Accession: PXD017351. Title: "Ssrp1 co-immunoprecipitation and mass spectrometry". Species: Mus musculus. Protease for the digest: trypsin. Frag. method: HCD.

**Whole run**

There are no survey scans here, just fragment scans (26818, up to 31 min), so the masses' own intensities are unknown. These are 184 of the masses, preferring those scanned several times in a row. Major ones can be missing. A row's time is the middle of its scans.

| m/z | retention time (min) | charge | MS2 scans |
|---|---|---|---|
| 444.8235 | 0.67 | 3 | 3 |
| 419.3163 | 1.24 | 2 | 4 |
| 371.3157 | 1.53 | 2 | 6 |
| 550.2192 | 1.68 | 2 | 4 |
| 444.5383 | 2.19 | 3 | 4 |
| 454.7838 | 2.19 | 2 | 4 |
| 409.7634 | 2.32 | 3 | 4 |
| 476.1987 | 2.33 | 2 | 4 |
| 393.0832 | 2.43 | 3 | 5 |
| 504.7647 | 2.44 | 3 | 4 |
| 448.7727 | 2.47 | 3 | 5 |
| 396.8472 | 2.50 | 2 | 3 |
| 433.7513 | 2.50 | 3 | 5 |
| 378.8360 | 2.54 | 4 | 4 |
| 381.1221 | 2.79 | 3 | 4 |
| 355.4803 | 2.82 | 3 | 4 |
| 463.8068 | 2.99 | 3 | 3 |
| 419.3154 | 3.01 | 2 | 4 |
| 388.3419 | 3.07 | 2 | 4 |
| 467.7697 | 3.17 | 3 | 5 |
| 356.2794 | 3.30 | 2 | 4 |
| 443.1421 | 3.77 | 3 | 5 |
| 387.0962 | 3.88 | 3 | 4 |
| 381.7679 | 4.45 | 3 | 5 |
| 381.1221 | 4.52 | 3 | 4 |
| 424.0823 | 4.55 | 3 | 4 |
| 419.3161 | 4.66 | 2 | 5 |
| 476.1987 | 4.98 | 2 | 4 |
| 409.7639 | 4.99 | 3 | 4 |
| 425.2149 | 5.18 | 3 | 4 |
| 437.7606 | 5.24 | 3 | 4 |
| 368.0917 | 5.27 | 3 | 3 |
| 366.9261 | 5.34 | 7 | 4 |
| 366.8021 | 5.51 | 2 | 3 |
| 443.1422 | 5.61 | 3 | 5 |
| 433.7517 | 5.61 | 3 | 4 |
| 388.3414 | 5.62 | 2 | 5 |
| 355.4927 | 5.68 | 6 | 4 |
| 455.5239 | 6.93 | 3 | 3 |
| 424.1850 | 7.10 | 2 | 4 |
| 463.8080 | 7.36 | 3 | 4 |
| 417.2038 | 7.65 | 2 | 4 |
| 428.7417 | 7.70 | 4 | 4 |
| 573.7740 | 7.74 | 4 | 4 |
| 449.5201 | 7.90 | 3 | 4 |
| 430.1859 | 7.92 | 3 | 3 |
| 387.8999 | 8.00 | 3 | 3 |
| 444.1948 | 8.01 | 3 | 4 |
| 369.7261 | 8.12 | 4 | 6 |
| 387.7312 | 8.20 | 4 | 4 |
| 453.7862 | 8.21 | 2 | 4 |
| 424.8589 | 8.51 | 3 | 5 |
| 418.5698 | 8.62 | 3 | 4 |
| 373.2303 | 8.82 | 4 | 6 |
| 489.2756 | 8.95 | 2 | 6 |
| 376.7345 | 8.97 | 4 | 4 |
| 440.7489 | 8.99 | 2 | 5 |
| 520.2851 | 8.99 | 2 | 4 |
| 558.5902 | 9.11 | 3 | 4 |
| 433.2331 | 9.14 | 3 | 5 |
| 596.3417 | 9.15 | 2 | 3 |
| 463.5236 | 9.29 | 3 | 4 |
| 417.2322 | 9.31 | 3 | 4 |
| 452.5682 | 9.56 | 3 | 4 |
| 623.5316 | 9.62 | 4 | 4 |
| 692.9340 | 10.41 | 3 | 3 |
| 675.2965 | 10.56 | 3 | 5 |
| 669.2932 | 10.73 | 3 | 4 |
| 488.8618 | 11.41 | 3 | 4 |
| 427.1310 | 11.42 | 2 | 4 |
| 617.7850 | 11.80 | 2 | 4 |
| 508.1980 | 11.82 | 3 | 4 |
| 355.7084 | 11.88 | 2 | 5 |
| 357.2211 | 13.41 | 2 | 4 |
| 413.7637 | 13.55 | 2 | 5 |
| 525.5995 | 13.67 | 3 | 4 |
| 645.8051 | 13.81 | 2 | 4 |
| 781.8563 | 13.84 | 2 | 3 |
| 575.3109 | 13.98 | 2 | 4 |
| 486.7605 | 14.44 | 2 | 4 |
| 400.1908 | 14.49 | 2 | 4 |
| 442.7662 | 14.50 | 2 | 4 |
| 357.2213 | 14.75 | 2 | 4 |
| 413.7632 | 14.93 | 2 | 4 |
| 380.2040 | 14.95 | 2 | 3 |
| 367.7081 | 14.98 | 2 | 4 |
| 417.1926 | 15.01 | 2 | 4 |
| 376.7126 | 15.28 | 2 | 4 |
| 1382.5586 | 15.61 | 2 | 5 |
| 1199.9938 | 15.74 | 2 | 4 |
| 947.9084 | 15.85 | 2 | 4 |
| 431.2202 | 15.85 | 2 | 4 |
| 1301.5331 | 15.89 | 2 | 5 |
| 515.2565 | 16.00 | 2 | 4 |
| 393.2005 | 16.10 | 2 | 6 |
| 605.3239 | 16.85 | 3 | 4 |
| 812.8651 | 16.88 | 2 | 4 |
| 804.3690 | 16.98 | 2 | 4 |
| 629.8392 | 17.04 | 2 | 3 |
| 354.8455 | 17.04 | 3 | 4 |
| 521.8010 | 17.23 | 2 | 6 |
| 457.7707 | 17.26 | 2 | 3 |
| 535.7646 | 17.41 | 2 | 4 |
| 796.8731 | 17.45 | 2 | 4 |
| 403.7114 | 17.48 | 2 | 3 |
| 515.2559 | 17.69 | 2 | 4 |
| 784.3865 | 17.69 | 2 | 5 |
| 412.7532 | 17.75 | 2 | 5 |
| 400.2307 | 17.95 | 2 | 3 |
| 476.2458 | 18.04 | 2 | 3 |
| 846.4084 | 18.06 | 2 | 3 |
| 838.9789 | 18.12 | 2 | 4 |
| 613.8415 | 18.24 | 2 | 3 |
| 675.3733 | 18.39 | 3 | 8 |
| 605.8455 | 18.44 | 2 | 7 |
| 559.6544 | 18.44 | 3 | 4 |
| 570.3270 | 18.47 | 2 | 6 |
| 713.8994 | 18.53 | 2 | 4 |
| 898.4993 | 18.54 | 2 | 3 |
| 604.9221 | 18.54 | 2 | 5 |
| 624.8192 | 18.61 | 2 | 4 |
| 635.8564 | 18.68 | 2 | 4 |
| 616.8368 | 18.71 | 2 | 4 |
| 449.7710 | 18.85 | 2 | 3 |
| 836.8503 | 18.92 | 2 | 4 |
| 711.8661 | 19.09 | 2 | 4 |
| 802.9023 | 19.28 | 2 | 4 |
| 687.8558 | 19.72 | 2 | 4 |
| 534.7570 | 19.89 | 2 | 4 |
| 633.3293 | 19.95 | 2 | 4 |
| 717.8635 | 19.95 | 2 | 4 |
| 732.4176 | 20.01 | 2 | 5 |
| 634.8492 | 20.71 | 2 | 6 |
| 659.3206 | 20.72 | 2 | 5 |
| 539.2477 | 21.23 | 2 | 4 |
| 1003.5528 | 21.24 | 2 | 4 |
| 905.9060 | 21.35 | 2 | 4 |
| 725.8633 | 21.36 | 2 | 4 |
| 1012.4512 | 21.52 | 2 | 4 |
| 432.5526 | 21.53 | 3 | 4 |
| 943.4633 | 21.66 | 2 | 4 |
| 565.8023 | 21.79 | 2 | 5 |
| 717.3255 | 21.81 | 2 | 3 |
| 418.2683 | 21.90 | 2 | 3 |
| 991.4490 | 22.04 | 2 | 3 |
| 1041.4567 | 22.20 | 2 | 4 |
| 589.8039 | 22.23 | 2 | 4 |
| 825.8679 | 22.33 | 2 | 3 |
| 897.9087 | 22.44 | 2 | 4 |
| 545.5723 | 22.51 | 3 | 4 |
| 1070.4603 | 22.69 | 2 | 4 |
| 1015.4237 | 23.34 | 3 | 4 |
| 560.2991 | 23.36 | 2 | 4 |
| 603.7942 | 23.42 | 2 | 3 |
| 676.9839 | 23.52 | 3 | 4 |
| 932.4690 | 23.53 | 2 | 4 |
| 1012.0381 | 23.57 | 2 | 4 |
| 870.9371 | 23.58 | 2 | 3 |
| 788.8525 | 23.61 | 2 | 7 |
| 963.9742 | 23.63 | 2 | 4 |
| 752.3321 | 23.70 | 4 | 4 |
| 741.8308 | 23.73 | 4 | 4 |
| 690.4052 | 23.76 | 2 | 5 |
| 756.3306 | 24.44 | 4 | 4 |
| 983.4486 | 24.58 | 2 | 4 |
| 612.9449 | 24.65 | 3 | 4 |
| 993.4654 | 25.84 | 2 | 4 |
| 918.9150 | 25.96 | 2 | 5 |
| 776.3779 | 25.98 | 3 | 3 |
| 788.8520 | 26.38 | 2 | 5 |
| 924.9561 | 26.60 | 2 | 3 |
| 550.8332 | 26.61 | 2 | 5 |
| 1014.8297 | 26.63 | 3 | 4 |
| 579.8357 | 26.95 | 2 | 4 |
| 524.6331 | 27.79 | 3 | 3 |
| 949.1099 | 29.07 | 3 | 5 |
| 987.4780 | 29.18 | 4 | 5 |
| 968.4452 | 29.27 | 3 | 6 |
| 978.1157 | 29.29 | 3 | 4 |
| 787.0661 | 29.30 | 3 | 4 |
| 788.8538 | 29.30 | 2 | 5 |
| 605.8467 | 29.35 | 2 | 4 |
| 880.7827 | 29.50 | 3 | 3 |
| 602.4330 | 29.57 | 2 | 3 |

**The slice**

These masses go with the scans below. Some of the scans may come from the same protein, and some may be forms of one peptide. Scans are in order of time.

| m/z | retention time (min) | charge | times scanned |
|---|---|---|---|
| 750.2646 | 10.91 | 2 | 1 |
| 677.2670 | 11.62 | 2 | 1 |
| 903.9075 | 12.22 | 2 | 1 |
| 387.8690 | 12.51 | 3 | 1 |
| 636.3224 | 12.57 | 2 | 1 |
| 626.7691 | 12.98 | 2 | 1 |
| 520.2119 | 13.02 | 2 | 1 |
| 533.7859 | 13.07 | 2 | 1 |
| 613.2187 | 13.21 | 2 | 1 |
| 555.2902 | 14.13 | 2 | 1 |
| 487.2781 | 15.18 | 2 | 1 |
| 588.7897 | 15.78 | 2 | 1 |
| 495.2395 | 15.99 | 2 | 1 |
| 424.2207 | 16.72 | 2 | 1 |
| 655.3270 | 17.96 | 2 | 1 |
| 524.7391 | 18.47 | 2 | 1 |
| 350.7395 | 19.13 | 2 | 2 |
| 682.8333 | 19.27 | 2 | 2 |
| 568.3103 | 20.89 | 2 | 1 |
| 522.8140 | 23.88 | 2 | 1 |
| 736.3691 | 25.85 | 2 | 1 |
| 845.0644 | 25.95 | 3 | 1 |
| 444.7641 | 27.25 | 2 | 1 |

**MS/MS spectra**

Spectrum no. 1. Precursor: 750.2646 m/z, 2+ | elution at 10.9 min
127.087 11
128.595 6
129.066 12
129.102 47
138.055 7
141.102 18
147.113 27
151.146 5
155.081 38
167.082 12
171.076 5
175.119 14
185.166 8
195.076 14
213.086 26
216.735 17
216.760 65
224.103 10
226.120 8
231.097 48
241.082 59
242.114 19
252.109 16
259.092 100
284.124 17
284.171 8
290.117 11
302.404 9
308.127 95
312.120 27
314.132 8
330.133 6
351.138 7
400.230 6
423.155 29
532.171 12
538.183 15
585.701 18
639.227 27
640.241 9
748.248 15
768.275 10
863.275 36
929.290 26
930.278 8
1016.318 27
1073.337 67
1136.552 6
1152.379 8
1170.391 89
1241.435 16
Shortlist:
#1 EEAPGSC[+58.0055]ETDDC[+58.0055]K 0.90
Source protein: NEDD4-binding protein 3 (N4bp3, Q8C7U1)
Ions assigned: [(147.113, "y1"), (308.127, "y2"), (423.155, "y3"), (538.183, "y4"), (639.227, "y5"), (768.275, "y6"), (929.290, "y7"), (1016.318, "y8"), (1073.337, "y9"), (1170.391, "y10"), (585.701, "y10 2+"), (1241.435, "y11"), (259.092, "b2"), (330.133, "b3"), (129.102, "y1-H2O"), (290.117, "y2-H2O"), (1152.379, "y10-H2O"), (241.082, "b2-H2O"), (312.120, "b3-H2O"), (231.097, "a2"), (127.087, "internal PG-CO"), (155.081, "internal PG"), (224.103, "internal PGS-H2O"), (226.120, "internal APG"), (242.114, "internal PGS"), (532.171, "internal PGSC[+58.0055]E")]

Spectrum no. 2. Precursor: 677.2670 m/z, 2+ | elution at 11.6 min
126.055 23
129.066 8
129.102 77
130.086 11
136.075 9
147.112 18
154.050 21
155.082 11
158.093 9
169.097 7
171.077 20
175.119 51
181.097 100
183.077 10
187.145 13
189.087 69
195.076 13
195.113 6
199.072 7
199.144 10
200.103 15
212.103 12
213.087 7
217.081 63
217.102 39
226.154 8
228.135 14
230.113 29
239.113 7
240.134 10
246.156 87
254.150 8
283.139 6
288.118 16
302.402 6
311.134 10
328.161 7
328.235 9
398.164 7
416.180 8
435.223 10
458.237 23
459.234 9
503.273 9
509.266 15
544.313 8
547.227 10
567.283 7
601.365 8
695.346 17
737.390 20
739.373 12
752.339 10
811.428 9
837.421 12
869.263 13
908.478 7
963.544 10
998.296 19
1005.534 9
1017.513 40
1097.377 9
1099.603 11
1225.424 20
Shortlist:
#1 KGAVEC[+58.0055]C[+58.0055]PNC[+58.0055]R 0.90
Source protein: DnaJ homolog subfamily A member 1 (Dnaja1, P63037)
Ions assigned: [(175.119, "y1"), (547.227, "y4"), (869.263, "y6"), (998.296, "y7"), (1097.377, "y8"), (1225.424, "y10"), (158.093, "y1-NH3"), (169.097, "b2-NH3"), (240.134, "b3-NH3")]

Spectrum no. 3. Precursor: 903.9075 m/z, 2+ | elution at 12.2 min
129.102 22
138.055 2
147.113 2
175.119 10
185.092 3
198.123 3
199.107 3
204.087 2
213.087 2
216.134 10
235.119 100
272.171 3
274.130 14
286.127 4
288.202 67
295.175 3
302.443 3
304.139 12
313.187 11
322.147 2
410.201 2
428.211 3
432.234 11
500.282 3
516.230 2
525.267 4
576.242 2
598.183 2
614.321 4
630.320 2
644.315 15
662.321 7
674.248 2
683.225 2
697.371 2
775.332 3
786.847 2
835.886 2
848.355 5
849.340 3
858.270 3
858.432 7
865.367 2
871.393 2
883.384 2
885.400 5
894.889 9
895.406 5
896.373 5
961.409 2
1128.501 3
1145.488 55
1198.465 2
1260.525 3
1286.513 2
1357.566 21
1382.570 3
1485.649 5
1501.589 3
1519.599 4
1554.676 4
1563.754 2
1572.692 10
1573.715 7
Shortlist:
#1 HPSKPDPSGEC[+58.0055]NPDLR 0.90
Source protein: Histone-binding protein RBBP4 (Rbbp4, Q60972)
Ions assigned: [(175.119, "y1"), (288.202, "y2"), (500.282, "y4"), (614.321, "y5"), (775.332, "y6"), (961.409, "y8"), (1145.488, "y10"), (1260.525, "y11"), (1357.566, "y12"), (1485.649, "y13"), (1572.692, "y14"), (786.847, "y14 2+"), (235.119, "b2"), (322.147, "b3"), (662.321, "b6"), (1519.599, "b14"), (1554.676, "y14-H2O"), (304.139, "b3-H2O"), (432.234, "b4-H2O"), (644.315, "b6-H2O"), (1501.589, "b14-H2O"), (894.889, "prec-H2O 2+"), (895.406, "prec-NH3 2+"), (185.092, "internal PS"), (198.123, "internal SK-H2O"), (213.087, "internal PD"), (216.134, "internal SK"), (295.175, "internal PSK-H2O"), (313.187, "internal PSK"), (428.211, "internal SKPD"), (525.267, "internal PSKPD")]

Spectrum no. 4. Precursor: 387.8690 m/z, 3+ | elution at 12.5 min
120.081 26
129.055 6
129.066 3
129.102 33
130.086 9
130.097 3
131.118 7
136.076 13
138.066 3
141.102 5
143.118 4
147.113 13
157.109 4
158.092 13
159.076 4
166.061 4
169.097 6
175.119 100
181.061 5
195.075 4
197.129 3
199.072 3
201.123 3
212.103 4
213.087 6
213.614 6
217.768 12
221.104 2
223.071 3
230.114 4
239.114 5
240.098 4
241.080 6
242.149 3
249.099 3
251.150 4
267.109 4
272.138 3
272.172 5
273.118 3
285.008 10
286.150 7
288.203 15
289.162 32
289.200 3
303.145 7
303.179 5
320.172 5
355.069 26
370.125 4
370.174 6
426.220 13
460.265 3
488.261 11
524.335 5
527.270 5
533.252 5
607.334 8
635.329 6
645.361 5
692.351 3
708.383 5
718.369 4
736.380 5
Shortlist:
#1 YRPAFTHGGR 0.99
Source protein: Aly/REF export factor family member 5 (Alyreffm5, B2RY52)
Ions assigned: [(175.119, "y1"), (289.162, "y3"), (426.220, "y4"), (213.614, "y4 2+"), (527.270, "y5"), (320.172, "b2"), (488.261, "b4"), (635.329, "b5"), (736.380, "b6"), (157.109, "y1-H2O"), (158.092, "y1-NH3"), (272.138, "y3-NH3"), (303.145, "b2-NH3"), (718.369, "b6-H2O"), (460.265, "a4"), (607.334, "a5"), (708.383, "a6"), (141.102, "internal PA-CO"), (169.097, "internal PA"), (221.104, "internal TH-H2O"), (239.114, "internal TH"), (120.081, "imm(F)"), (136.076, "imm(Y)")]

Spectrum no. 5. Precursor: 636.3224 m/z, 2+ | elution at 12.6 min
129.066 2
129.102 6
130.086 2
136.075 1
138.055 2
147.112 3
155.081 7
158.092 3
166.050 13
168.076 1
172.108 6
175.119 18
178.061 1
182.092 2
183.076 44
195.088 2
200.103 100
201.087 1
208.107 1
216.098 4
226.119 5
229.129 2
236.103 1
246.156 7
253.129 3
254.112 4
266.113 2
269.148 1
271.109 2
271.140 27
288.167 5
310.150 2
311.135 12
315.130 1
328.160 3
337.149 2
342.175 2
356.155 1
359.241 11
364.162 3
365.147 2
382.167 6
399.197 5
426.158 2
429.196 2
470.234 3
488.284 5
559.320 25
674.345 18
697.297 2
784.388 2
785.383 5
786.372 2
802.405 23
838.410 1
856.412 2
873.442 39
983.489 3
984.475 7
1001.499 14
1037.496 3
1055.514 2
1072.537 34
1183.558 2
Shortlist:
#1 AQAQAQDAELAR 0.99
Source protein: NEDD4-binding protein 3 (N4bp3, Q8C7U1)
Ions assigned: [(175.119, "y1"), (246.156, "y2"), (359.241, "y3"), (488.284, "y4"), (559.320, "y5"), (674.345, "y6"), (802.405, "y7"), (873.442, "y8"), (1001.499, "y9"), (1072.537, "y10"), (200.103, "b2"), (271.140, "b3"), (399.197, "b4"), (470.234, "b5"), (158.092, "y1-NH3"), (229.129, "y2-NH3"), (784.388, "y7-H2O"), (785.383, "y7-NH3"), (856.412, "y8-NH3"), (983.489, "y9-H2O"), (984.475, "y9-NH3"), (1055.514, "y10-NH3"), (1183.558, "y11-NH3"), (182.092, "b2-H2O"), (183.076, "b2-NH3"), (253.129, "b3-H2O"), (254.112, "b3-NH3"), (382.167, "b4-NH3"), (172.108, "a2"), (201.087, "internal AE"), (315.130, "internal AQD"), (328.160, "internal QAQ"), (429.196, "internal DAEL")]

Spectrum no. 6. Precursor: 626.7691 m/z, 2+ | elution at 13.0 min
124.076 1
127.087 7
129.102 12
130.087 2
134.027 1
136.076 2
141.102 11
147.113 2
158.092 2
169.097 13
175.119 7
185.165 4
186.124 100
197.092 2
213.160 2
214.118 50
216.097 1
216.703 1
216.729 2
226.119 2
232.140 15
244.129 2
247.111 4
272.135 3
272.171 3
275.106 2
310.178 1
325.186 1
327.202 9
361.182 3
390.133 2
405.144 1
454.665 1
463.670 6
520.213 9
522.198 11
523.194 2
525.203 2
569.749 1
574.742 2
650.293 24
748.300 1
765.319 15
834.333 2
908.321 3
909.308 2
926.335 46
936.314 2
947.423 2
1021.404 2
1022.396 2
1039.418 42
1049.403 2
Shortlist:
#1 NVIC[+58.0055]DKC[+58.0055]EGR 0.90
Source protein: DnaJ homolog subfamily A member 1 (Dnaja1, P63037)
Ions assigned: [(175.119, "y1"), (232.140, "y2"), (361.182, "y3"), (522.198, "y4"), (650.293, "y5"), (765.319, "y6"), (926.335, "y7"), (463.670, "y7 2+"), (1039.418, "y8"), (520.213, "y8 2+"), (569.749, "y9 2+"), (214.118, "b2"), (327.202, "b3"), (1021.404, "b8"), (158.092, "y1-NH3"), (748.300, "y6-NH3"), (908.321, "y7-H2O"), (909.308, "y7-NH3"), (454.665, "y7-H2O 2+"), (1022.396, "y8-NH3"), (197.092, "b2-NH3"), (310.178, "b3-NH3"), (186.124, "a2"), (185.165, "internal VI-CO"), (213.160, "internal VI"), (244.129, "internal DK"), (247.111, "internal IC[+58.0055]-CO"), (275.106, "internal IC[+58.0055]"), (390.133, "internal IC[+58.0055]D"), (405.144, "internal C[+58.0055]DK")]

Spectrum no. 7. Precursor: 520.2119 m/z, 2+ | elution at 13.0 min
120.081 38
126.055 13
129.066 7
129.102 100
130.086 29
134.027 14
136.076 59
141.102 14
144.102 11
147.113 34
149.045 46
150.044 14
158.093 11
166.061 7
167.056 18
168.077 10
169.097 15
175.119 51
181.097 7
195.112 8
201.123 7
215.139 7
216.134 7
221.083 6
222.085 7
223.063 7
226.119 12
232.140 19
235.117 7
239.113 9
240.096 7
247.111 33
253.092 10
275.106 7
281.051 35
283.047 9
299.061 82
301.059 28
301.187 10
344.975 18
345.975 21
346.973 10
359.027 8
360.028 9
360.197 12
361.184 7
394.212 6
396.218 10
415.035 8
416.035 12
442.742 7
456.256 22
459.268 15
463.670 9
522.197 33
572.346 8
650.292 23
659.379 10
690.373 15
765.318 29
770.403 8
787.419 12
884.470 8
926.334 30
Relative to scan 6, this peptide measures about 213.11 Da lighter. Recurring here: that scan's y1, y2, y3, y4, y5, y6, y7 and y7 2+.
Shortlist:
#1 IC[+58.0055]DKC[+58.0055]EGR 0.90
Source protein: DnaJ homolog subfamily A member 1 (Dnaja1, P63037)
Ions assigned: [(175.119, "y1"), (232.140, "y2"), (361.184, "y3"), (522.197, "y4"), (650.292, "y5"), (765.318, "y6"), (926.334, "y7"), (463.670, "y7 2+"), (275.106, "b2"), (158.093, "y1-NH3"), (253.092, "y4-NH3 2+"), (247.111, "a2")]

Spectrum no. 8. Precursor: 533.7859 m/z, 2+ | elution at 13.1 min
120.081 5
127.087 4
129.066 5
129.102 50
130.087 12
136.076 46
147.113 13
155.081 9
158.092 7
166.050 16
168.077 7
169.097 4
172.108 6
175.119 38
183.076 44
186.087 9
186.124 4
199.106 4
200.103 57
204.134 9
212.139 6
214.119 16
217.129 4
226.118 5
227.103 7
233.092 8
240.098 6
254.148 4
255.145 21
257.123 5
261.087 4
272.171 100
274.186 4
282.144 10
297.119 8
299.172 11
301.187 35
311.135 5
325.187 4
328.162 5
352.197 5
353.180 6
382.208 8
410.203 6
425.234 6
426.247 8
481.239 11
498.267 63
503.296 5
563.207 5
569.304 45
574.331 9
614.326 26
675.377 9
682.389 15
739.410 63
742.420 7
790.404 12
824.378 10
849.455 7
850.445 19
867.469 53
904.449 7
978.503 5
Shortlist:
#1 AQQGLAPEPR 0.99
Source protein: NEDD4-binding protein 3 (N4bp3, Q8C7U1)
Ions assigned: [(175.119, "y1"), (272.171, "y2"), (682.389, "y6"), (739.410, "y7"), (867.469, "y8"), (200.103, "b2"), (328.162, "b3"), (498.267, "b5"), (569.304, "b6"), (158.092, "y1-NH3"), (255.145, "y2-NH3"), (849.455, "y8-H2O"), (850.445, "y8-NH3"), (425.234, "y8-H2O 2+"), (978.503, "y9-NH3"), (183.076, "b2-NH3"), (311.135, "b3-NH3"), (481.239, "b5-NH3"), (172.108, "a2"), (169.097, "internal AP"), (186.087, "internal QG"), (199.106, "internal PE-CO"), (227.103, "internal PE"), (257.123, "internal QQ"), (299.172, "internal QGL")]
Probable second peptide in the scan: YNDTAQSLR (2+, m/z 534.26): y4 503.296, y5 574.331, y6 675.377, y7 790.404, y8 904.449

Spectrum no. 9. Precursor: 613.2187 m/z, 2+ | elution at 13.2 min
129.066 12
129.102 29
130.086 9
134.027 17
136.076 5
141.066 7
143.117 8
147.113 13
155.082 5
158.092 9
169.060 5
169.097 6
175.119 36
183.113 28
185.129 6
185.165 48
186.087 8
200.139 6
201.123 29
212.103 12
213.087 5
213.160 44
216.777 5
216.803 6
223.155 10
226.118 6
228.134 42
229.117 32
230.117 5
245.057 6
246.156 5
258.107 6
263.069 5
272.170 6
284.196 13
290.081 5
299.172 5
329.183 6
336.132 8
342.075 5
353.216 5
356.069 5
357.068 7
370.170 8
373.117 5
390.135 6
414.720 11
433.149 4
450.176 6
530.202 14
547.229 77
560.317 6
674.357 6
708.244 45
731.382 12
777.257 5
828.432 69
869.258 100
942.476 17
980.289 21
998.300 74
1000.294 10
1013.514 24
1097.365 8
Compared with scan 2, the neutral mass is about 128.10 Da lighter. Shared peaks include that scan's y1, y4, y6, y7 and y8.
Shortlist:
#1 GAVEC[+58.0055]C[+58.0055]PNC[+58.0055]R 0.90
Source protein: DnaJ homolog subfamily A member 1 (Dnaja1, P63037)
Ions assigned: [(175.119, "y1"), (336.132, "y2"), (450.176, "y3"), (547.229, "y4"), (708.244, "y5"), (869.258, "y6"), (998.300, "y7"), (1097.365, "y8"), (129.066, "b2"), (228.134, "b3"), (158.092, "y1-NH3"), (433.149, "y3-NH3"), (530.202, "y4-NH3"), (980.289, "y7-H2O"), (200.139, "a3"), (201.123, "internal VE-CO"), (212.103, "internal PN"), (229.117, "internal VE"), (373.117, "internal C[+58.0055]PN"), (390.135, "internal VEC[+58.0055]")]
Probable second peptide in the scan: VLANPGNSQVAR (2+, m/z 613.34): b2 213.160, y2 246.156, b3 284.196, y5 560.317, y6 674.357, y7 731.382, y8 828.432, y9 942.476, y10 1013.514

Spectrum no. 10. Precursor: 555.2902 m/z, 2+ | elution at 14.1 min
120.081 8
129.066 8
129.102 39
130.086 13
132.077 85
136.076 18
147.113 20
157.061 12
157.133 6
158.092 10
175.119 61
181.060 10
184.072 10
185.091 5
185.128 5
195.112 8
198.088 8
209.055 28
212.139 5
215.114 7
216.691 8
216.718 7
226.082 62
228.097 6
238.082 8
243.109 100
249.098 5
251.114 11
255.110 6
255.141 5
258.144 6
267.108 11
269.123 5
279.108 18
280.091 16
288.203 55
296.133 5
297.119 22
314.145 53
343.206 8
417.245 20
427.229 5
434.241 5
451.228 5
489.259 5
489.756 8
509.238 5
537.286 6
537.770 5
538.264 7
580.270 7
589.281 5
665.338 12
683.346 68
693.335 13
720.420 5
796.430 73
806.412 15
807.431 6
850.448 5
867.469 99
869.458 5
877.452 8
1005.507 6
Shortlist:
#1 NQALEHELR 0.99
Source protein: NEDD4-binding protein 3 (N4bp3, Q8C7U1)
Ions assigned: [(175.119, "y1"), (288.203, "y2"), (417.245, "y3"), (683.346, "y5"), (796.430, "y6"), (867.469, "y7"), (434.241, "y7 2+"), (243.109, "b2"), (314.145, "b3"), (427.229, "b4"), (693.335, "b6"), (158.092, "y1-NH3"), (665.338, "y5-H2O"), (850.448, "y7-NH3"), (489.259, "y8-H2O 2+"), (489.756, "y8-NH3 2+"), (226.082, "b2-NH3"), (296.133, "b3-H2O"), (297.119, "b3-NH3"), (538.264, "b5-H2O"), (215.114, "a2"), (157.133, "internal AL-CO"), (185.128, "internal AL"), (249.098, "internal EH-H2O"), (267.108, "internal EH"), (451.228, "internal ALEH"), (509.238, "internal LEHE")]

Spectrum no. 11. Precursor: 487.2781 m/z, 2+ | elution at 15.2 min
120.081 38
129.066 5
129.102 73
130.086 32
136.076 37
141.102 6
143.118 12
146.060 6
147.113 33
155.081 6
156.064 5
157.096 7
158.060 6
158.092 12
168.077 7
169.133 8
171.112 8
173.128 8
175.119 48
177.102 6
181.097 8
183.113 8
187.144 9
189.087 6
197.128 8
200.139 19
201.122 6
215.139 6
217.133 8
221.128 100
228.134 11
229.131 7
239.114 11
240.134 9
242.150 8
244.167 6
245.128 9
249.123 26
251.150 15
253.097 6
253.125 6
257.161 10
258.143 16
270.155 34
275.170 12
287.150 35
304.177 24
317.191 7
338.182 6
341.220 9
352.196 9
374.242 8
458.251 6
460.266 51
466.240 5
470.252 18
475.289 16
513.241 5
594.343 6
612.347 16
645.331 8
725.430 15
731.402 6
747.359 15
Shortlist:
#1 TFLHTVQK 0.99
Source protein: Inner centromere protein (Incenp, Q9WU62)
Ions assigned: [(147.113, "y1"), (275.170, "y2"), (374.242, "y3"), (475.289, "y4"), (612.347, "y5"), (725.430, "y6"), (249.123, "b2"), (129.102, "y1-H2O"), (130.086, "y1-NH3"), (257.161, "y2-H2O"), (258.143, "y2-NH3"), (221.128, "a2"), (338.182, "internal HTV"), (352.196, "internal LHT"), (466.240, "internal HTVQ"), (120.081, "imm(F)")]

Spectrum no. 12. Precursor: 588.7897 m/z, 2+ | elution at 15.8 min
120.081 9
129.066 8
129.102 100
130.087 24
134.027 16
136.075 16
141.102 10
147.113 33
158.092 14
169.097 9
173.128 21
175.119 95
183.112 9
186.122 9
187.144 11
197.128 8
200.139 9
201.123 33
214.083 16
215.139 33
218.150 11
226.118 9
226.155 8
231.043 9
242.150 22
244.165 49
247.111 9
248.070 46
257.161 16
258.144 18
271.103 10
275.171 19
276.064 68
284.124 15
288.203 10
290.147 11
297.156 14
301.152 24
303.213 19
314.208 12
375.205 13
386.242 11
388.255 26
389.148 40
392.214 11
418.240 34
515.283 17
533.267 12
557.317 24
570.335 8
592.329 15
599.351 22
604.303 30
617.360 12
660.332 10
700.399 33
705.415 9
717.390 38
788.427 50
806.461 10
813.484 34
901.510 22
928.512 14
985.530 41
Shortlist:
#1 NC[+58.0055]LALADDRK 0.90
Source protein: Core histone macro-H2A.1 (Macroh2a1, Q9QZQ8)
Ions assigned: [(147.113, "y1"), (303.213, "y2"), (418.240, "y3"), (533.267, "y4"), (604.303, "y5"), (717.390, "y6"), (788.427, "y7"), (901.510, "y8"), (276.064, "b2"), (389.148, "b3"), (129.102, "y1-H2O"), (130.087, "y1-NH3"), (248.070, "a2")]

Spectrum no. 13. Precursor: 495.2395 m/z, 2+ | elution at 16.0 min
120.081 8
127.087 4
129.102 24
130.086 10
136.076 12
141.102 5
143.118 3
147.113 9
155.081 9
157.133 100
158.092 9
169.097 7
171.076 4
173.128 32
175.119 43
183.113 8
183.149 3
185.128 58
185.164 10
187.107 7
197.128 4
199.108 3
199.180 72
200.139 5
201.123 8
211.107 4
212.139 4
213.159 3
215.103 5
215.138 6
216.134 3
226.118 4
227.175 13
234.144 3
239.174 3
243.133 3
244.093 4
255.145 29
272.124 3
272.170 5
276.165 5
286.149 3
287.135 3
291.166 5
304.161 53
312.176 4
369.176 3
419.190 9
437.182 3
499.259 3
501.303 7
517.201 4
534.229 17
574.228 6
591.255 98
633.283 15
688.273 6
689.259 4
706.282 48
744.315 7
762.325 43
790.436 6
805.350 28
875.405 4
Shortlist:
#1 ALVDGPC[+58.0055]TR 0.90
Source protein: Large ribosomal subunit protein eL14 (Rpl14, Q9CR57)
Ions assigned: [(175.119, "y1"), (276.165, "y2"), (437.182, "y3"), (534.229, "y4"), (591.255, "y5"), (706.282, "y6"), (805.350, "y7"), (185.128, "b2"), (158.092, "y1-NH3"), (574.228, "y5-NH3"), (688.273, "y6-H2O"), (689.259, "y6-NH3"), (157.133, "a2"), (127.087, "internal GP-CO"), (155.081, "internal GP"), (185.164, "internal LV-CO"), (187.107, "internal VD-CO"), (213.159, "internal LV"), (215.103, "internal VD"), (272.124, "internal VDG"), (369.176, "internal VDGP")]

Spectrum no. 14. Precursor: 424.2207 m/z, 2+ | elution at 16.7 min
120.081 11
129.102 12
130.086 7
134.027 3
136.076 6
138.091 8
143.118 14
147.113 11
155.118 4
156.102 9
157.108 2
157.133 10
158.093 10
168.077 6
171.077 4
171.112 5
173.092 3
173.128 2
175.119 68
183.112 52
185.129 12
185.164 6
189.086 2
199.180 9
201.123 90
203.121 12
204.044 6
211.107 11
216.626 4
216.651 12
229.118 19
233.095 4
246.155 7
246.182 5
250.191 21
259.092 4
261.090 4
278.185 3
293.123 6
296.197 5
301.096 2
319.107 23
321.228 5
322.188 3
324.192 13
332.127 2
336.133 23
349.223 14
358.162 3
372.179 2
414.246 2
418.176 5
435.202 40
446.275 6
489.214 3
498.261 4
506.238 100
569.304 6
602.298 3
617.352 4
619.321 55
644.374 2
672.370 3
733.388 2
Shortlist:
#1 EVIAVC[+58.0055]R 0.90
Source protein: a variant or close relative of X-ray repair cross-complementing protein 6 (Xrcc6, P23475)
Ions assigned: [(175.119, "y1"), (336.133, "y2"), (435.202, "y3"), (506.238, "y4"), (619.321, "y5"), (229.118, "b2"), (157.108, "y1-H2O"), (158.093, "y1-NH3"), (319.107, "y2-NH3"), (418.176, "y3-NH3"), (489.214, "y4-NH3"), (602.298, "y5-NH3"), (211.107, "b2-H2O"), (324.192, "b3-H2O"), (201.123, "a2"), (143.118, "internal AV-CO"), (157.133, "internal IA-CO"), (171.112, "internal AV"), (185.129, "internal IA"), (233.095, "internal VC[+58.0055]-CO"), (261.090, "internal VC[+58.0055]"), (332.127, "internal AVC[+58.0055]")]

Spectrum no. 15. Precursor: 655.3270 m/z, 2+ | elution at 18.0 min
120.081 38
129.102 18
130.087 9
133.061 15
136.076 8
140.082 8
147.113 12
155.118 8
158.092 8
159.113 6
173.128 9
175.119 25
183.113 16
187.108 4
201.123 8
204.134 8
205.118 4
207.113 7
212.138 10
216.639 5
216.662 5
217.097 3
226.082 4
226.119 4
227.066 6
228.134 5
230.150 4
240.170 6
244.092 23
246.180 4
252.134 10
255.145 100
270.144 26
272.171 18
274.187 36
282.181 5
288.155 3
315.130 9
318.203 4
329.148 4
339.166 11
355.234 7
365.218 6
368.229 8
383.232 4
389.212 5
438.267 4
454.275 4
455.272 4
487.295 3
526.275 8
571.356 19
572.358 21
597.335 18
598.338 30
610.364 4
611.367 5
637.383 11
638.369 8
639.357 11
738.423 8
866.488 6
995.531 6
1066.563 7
Shortlist:
#1 DQAEQVLHDVR 0.99
Source protein: Trifunctional purine biosynthetic protein adenosine-3 (Gart, Q64737)
Ions assigned: [(175.119, "y1"), (274.187, "y2"), (389.212, "y3"), (526.275, "y4"), (639.357, "y5"), (738.423, "y6"), (866.488, "y7"), (995.531, "y8"), (1066.563, "y9"), (244.092, "b2"), (315.130, "b3"), (158.092, "y1-NH3"), (226.082, "b2-H2O"), (227.066, "b2-NH3"), (329.148, "internal QAE")]

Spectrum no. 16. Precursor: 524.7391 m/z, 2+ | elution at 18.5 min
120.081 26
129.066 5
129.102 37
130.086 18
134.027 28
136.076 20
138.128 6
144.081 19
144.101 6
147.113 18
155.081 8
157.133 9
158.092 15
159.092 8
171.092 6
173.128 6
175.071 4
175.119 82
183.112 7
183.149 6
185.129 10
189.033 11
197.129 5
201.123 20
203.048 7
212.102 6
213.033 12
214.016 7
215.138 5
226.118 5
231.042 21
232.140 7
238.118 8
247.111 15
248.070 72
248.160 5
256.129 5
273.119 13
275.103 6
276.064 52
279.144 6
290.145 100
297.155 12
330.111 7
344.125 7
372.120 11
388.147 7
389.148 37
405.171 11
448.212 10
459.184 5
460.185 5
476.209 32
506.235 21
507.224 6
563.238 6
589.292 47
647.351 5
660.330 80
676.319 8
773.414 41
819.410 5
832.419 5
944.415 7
Compared with scan 12, the neutral mass is about 128.10 Da lighter. The peaks in common include that scan's b2 and b3. Moved by the same mass: scan 12's y3 to 290.145 (y2 here), y4 to 405.171 (y3 here), y5 to 476.209 (y4 here), y6 to 589.292 (y5 here), y7 to 660.330 (y6 here).
Shortlist:
#1 NC[+58.0055]LALADDR 0.90
Source protein: Core histone macro-H2A.1 (Macroh2a1, Q9QZQ8)
Ions assigned: [(175.119, "y1"), (290.145, "y2"), (405.171, "y3"), (476.209, "y4"), (589.292, "y5"), (660.330, "y6"), (773.414, "y7"), (276.064, "b2"), (389.148, "b3"), (460.185, "b4"), (158.092, "y1-NH3"), (273.119, "y2-NH3"), (388.147, "y3-NH3"), (459.184, "y4-NH3"), (372.120, "b3-NH3"), (248.070, "a2"), (157.133, "internal LA-CO"), (185.129, "internal LA")]

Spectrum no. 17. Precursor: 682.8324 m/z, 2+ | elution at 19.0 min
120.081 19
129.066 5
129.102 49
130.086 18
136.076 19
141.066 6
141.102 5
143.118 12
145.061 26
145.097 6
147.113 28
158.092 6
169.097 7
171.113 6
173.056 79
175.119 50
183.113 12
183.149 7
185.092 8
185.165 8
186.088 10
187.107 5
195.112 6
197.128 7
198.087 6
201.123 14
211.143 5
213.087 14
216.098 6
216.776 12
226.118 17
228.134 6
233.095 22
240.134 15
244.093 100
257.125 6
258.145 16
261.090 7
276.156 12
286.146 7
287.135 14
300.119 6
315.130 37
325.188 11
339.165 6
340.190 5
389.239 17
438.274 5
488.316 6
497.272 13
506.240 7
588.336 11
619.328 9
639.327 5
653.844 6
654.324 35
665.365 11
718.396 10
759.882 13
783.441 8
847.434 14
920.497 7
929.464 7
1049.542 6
Relative to scan 14, this peptide measures about 517.22 Da heavier. Recurring here: that scan's y1, y4 and y5.
Shortlist:
#1 C[+58.0055]VEKEVIAVC[+58.0055]R 0.90
Source protein: a variant or close relative of X-ray repair cross-complementing protein 6 (Xrcc6, P23475)
Ions assigned: [(175.119, "y1"), (506.240, "y4"), (619.328, "y5"), (718.396, "y6"), (847.434, "y7"), (261.090, "b2"), (158.092, "y1-NH3"), (233.095, "a2")]

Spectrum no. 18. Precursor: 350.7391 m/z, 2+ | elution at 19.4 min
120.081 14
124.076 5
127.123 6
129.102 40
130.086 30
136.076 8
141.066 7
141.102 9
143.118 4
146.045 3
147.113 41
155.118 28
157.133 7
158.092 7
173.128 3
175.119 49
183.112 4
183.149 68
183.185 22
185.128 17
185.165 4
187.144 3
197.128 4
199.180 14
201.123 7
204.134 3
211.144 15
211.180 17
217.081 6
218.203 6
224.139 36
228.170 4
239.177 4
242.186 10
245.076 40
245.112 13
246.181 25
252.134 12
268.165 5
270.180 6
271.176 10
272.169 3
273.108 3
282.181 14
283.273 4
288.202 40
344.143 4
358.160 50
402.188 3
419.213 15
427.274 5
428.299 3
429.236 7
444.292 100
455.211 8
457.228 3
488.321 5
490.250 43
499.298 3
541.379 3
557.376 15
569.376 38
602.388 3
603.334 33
Shortlist: no confident match

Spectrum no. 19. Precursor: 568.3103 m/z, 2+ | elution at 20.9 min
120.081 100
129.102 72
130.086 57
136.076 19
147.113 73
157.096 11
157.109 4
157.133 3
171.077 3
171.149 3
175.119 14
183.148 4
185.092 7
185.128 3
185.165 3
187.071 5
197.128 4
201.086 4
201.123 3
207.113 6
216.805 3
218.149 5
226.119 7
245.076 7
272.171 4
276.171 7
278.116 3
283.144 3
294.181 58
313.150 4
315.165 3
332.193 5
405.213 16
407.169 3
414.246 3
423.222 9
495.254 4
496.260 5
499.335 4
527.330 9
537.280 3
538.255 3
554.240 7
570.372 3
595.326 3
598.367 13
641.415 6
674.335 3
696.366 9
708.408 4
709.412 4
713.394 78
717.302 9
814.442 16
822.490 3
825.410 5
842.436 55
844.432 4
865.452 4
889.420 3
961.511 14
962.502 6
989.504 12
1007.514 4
Shortlist:
#1 RLGSLADEFK 0.99
Source protein: X-ray repair cross-complementing protein 6 (Xrcc6, P23475)
Ions assigned: [(147.113, "y1"), (294.181, "y2"), (423.222, "y3"), (538.255, "y4"), (414.246, "b4"), (527.330, "b5"), (598.367, "b6"), (713.394, "b7"), (842.436, "b8"), (989.504, "b9"), (495.254, "b9 2+"), (129.102, "y1-H2O"), (130.086, "y1-NH3"), (276.171, "y2-H2O"), (405.213, "y3-H2O"), (696.366, "b7-NH3"), (825.410, "b8-NH3"), (499.335, "a5"), (570.372, "a6"), (814.442, "a8"), (961.511, "a9"), (157.133, "internal LA-CO"), (185.128, "internal LA"), (187.071, "internal AD"), (201.123, "internal SL"), (245.076, "internal DE"), (120.081, "imm(F)")]

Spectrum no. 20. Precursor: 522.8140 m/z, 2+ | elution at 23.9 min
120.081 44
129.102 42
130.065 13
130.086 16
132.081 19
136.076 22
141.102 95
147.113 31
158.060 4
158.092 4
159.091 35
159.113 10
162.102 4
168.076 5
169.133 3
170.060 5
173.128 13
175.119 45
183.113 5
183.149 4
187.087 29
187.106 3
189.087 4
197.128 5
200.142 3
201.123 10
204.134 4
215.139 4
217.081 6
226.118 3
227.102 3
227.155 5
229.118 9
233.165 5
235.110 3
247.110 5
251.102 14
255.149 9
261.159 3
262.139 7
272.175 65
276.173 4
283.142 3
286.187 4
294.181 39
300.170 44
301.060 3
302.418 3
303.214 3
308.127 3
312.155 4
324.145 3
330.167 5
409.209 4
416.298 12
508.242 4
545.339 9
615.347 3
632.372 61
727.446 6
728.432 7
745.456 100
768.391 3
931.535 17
Shortlist:
#1 LWLSELKR 0.99
Source protein: NEDD4-binding protein 3 (N4bp3, Q8C7U1)
Ions assigned: [(175.119, "y1"), (303.214, "y2"), (416.298, "y3"), (545.339, "y4"), (632.372, "y5"), (745.456, "y6"), (931.535, "y7"), (300.170, "b2"), (158.092, "y1-NH3"), (286.187, "y2-NH3"), (615.347, "y5-NH3"), (727.446, "y6-H2O"), (728.432, "y6-NH3"), (272.175, "a2"), (173.128, "internal LS-CO"), (183.113, "internal LS-H2O"), (189.087, "internal SE-CO"), (201.123, "internal LS"), (217.081, "internal SE"), (312.155, "internal LSE-H2O"), (330.167, "internal LSE"), (159.091, "imm(W)")]

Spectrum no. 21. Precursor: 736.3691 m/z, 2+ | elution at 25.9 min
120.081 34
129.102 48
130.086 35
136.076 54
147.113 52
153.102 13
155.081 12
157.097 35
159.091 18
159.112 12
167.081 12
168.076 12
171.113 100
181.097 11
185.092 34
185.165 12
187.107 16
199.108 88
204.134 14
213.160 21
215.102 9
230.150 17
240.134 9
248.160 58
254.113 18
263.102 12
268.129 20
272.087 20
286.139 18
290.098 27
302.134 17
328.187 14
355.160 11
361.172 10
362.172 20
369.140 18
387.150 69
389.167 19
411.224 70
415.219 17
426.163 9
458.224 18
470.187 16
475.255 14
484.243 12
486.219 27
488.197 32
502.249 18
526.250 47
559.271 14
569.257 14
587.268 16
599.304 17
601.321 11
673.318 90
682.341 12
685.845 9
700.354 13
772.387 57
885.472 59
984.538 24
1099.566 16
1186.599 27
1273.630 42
Shortlist:
#1 TPSSDVLVFDYTK 0.99
Source protein: Histone-binding protein RBBP4 (Rbbp4, Q60972) (or a close relative)
Ions assigned: [(147.113, "y1"), (248.160, "y2"), (411.224, "y3"), (526.250, "y4"), (673.318, "y5"), (772.387, "y6"), (885.472, "y7"), (984.538, "y8"), (1099.566, "y9"), (1186.599, "y10"), (1273.630, "y11"), (685.845, "y12 2+"), (199.108, "b2"), (286.139, "b3"), (488.197, "b5"), (587.268, "b6"), (700.354, "b7"), (129.102, "y1-H2O"), (130.086, "y1-NH3"), (230.150, "y2-H2O"), (181.097, "b2-H2O"), (268.129, "b3-H2O"), (355.160, "b4-H2O"), (470.187, "b5-H2O"), (569.257, "b6-H2O"), (682.341, "b7-H2O"), (171.113, "a2"), (559.271, "a6"), (157.097, "internal PS-CO"), (167.081, "internal PS-H2O"), (185.092, "internal PS"), (185.165, "internal VL-CO"), (187.107, "internal DV-CO"), (213.160, "internal VL"), (215.102, "internal DV"), (263.102, "internal FD"), (272.087, "internal SSD-H2O"), (290.098, "internal SSD"), (302.134, "internal SDV"), (328.187, "internal DVL"), (362.172, "internal VFD"), (387.150, "internal PSSD"), (389.167, "internal SSDV"), (415.219, "internal SDVL"), (426.163, "internal FDY"), (475.255, "internal LVFD"), (486.219, "internal PSSDV"), (599.304, "internal PSSDVL"), (120.081, "imm(F)"), (136.076, "imm(Y)")]

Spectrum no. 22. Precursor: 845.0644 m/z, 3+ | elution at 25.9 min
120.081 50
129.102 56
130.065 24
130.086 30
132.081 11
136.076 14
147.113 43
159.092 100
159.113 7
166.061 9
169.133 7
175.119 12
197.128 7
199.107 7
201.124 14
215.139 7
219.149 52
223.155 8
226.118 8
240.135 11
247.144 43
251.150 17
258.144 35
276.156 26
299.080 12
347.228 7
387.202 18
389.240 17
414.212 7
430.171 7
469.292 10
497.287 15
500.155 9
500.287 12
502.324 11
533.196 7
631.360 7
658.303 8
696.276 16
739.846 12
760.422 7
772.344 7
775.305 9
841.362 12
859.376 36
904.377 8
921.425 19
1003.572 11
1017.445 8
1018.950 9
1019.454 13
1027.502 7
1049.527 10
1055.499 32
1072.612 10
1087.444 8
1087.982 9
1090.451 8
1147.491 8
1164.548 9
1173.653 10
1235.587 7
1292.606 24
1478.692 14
Shortlist:
#1 FVIHC[+58.0055]NSPVWGADKC[+58.0055]EELLEK 0.90
Source protein: Core histone macro-H2A.1 (Macroh2a1, Q9QZQ8)
Ions assigned: [(147.113, "y1"), (276.156, "y2"), (389.240, "y3"), (502.324, "y4"), (631.360, "y5"), (921.425, "y7"), (1049.527, "y8"), (1164.548, "y9"), (1235.587, "y10"), (1292.606, "y11"), (1478.692, "y12"), (739.846, "y12 2+"), (1018.950, "y17 2+"), (247.144, "b2"), (497.287, "b4"), (658.303, "b5"), (772.344, "b6"), (859.376, "b7"), (1055.499, "b9"), (129.102, "y1-H2O"), (130.086, "y1-NH3"), (258.144, "y2-H2O"), (841.362, "b7-H2O"), (219.149, "a2"), (469.292, "a4"), (1027.502, "a9"), (169.133, "internal PV-CO"), (197.128, "internal PV"), (223.155, "internal IH-CO"), (251.150, "internal IH"), (299.080, "internal HC[+58.0055]"), (414.212, "internal VWGA"), (430.171, "internal WGAD"), (500.155, "internal HC[+58.0055]NS"), (533.196, "internal C[+58.0055]EEL"), (120.081, "imm(F)"), (159.092, "imm(W)"), (1019.454, "y17 2+ isotope")]

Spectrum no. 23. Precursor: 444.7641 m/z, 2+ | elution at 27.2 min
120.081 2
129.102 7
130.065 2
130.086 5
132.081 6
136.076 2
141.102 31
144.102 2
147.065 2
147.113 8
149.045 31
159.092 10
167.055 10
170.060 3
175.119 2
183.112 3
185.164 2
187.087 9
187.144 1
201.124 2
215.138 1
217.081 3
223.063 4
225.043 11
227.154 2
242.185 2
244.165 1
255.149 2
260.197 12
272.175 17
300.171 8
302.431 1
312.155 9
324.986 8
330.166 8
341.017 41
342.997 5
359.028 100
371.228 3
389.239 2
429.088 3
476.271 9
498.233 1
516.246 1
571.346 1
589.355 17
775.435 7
Against scan 20, the neutral mass is about 156.10 Da lighter. The peaks in common include scan 20's b2. Moved by the same mass: scan 20's y2 to 147.113 (y1 here), y3 to 260.197 (y2 here), y4 to 389.239 (y3 here), y5 to 476.271 (y4 here), y6 to 589.355 (y5 here).
Shortlist:
#1 LWLSELK 0.99
Source protein: NEDD4-binding protein 3 (N4bp3, Q8C7U1)
Ions assigned: [(147.113, "y1"), (260.197, "y2"), (389.239, "y3"), (476.271, "y4"), (589.355, "y5"), (775.435, "y6"), (300.171, "b2"), (129.102, "y1-H2O"), (130.086, "y1-NH3"), (242.185, "y2-H2O"), (371.228, "y3-H2O"), (571.346, "y5-H2O"), (272.175, "a2"), (312.155, "internal LSE-H2O"), (330.166, "internal LSE"), (516.246, "internal WLSE"), (159.092, "imm(W)")]

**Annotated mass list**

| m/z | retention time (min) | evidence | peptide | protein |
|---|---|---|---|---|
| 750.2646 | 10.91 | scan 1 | EEAPGSC[+58.0055]ETDDC[+58.0055]K | N4bp3 |
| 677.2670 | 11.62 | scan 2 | KGAVEC[+58.0055]C[+58.0055]PNC[+58.0055]R | Dnaja1 |
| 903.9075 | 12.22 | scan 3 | HPSKPDPSGEC[+58.0055]NPDLR | Rbbp4 |
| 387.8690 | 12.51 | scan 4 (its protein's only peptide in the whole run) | YRPAFTHGGR | Alyreffm5 (rests on one peptide) |
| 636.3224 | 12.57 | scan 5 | AQAQAQDAELAR | N4bp3 |
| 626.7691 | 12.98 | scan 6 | NVIC[+58.0055]DKC[+58.0055]EGR | Dnaja1 |
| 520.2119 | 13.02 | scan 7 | IC[+58.0055]DKC[+58.0055]EGR | Dnaja1 |
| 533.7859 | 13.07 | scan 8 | AQQGLAPEPR | N4bp3 |
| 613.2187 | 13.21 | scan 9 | GAVEC[+58.0055]C[+58.0055]PNC[+58.0055]R | Dnaja1 |
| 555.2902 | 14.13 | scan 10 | NQALEHELR | N4bp3 |
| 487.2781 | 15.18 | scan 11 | TFLHTVQK | Incenp |
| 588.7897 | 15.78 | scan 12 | NC[+58.0055]LALADDRK | Macroh2a1 |
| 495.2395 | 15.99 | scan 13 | ALVDGPC[+58.0055]TR | Rpl14 |
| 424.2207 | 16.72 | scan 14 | EVIAVC[+58.0055]R | a variant or close relative of Xrcc6 |
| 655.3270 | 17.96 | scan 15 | DQAEQVLHDVR | Gart |
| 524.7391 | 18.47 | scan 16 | NC[+58.0055]LALADDR | Macroh2a1 |
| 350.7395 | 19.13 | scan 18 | not assigned | - |
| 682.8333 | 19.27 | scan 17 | C[+58.0055]VEKEVIAVC[+58.0055]R | a variant or close relative of Xrcc6 |
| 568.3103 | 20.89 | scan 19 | RLGSLADEFK | Xrcc6 |
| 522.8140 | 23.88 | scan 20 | LWLSELKR | N4bp3 |
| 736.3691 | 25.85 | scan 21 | TPSSDVLVFDYTK | Rbbp4 (or a close relative) |
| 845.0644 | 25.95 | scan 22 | FVIHC[+58.0055]NSPVWGADKC[+58.0055]EELLEK | Macroh2a1 |
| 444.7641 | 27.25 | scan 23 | LWLSELK | N4bp3 |

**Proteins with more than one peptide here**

- Scans 1, 5, 8, 10, 20 and 23: 6 peptides of NEDD4-binding protein 3 (N4bp3, Q8C7U1). These scans cover residues 285-292, 332-341, 403-414, 429-441 and 511-519 of its 537 residues.
- Scans 2, 6, 7 and 9: 4 peptides of DnaJ homolog subfamily A member 1 (Dnaja1, P63037). These scans cover residues 131-140 and 144-154 of its 397 residues.
- Scans 3 and 21: 2 peptides of Histone-binding protein RBBP4 (Rbbp4, Q60972). These scans cover residues 144-172 of its 425 residues. 1 of the peptides could also come from a close relative.
- Scans 12, 16 and 22: 3 peptides of Core histone macro-H2A.1 (Macroh2a1, Q9QZQ8). These scans cover residues 269-289 and 293-302 of its 369 residues.
- Scans 14, 17 and 19: 3 peptides of X-ray repair cross-complementing protein 6 (Xrcc6, P23475) or of its close relatives.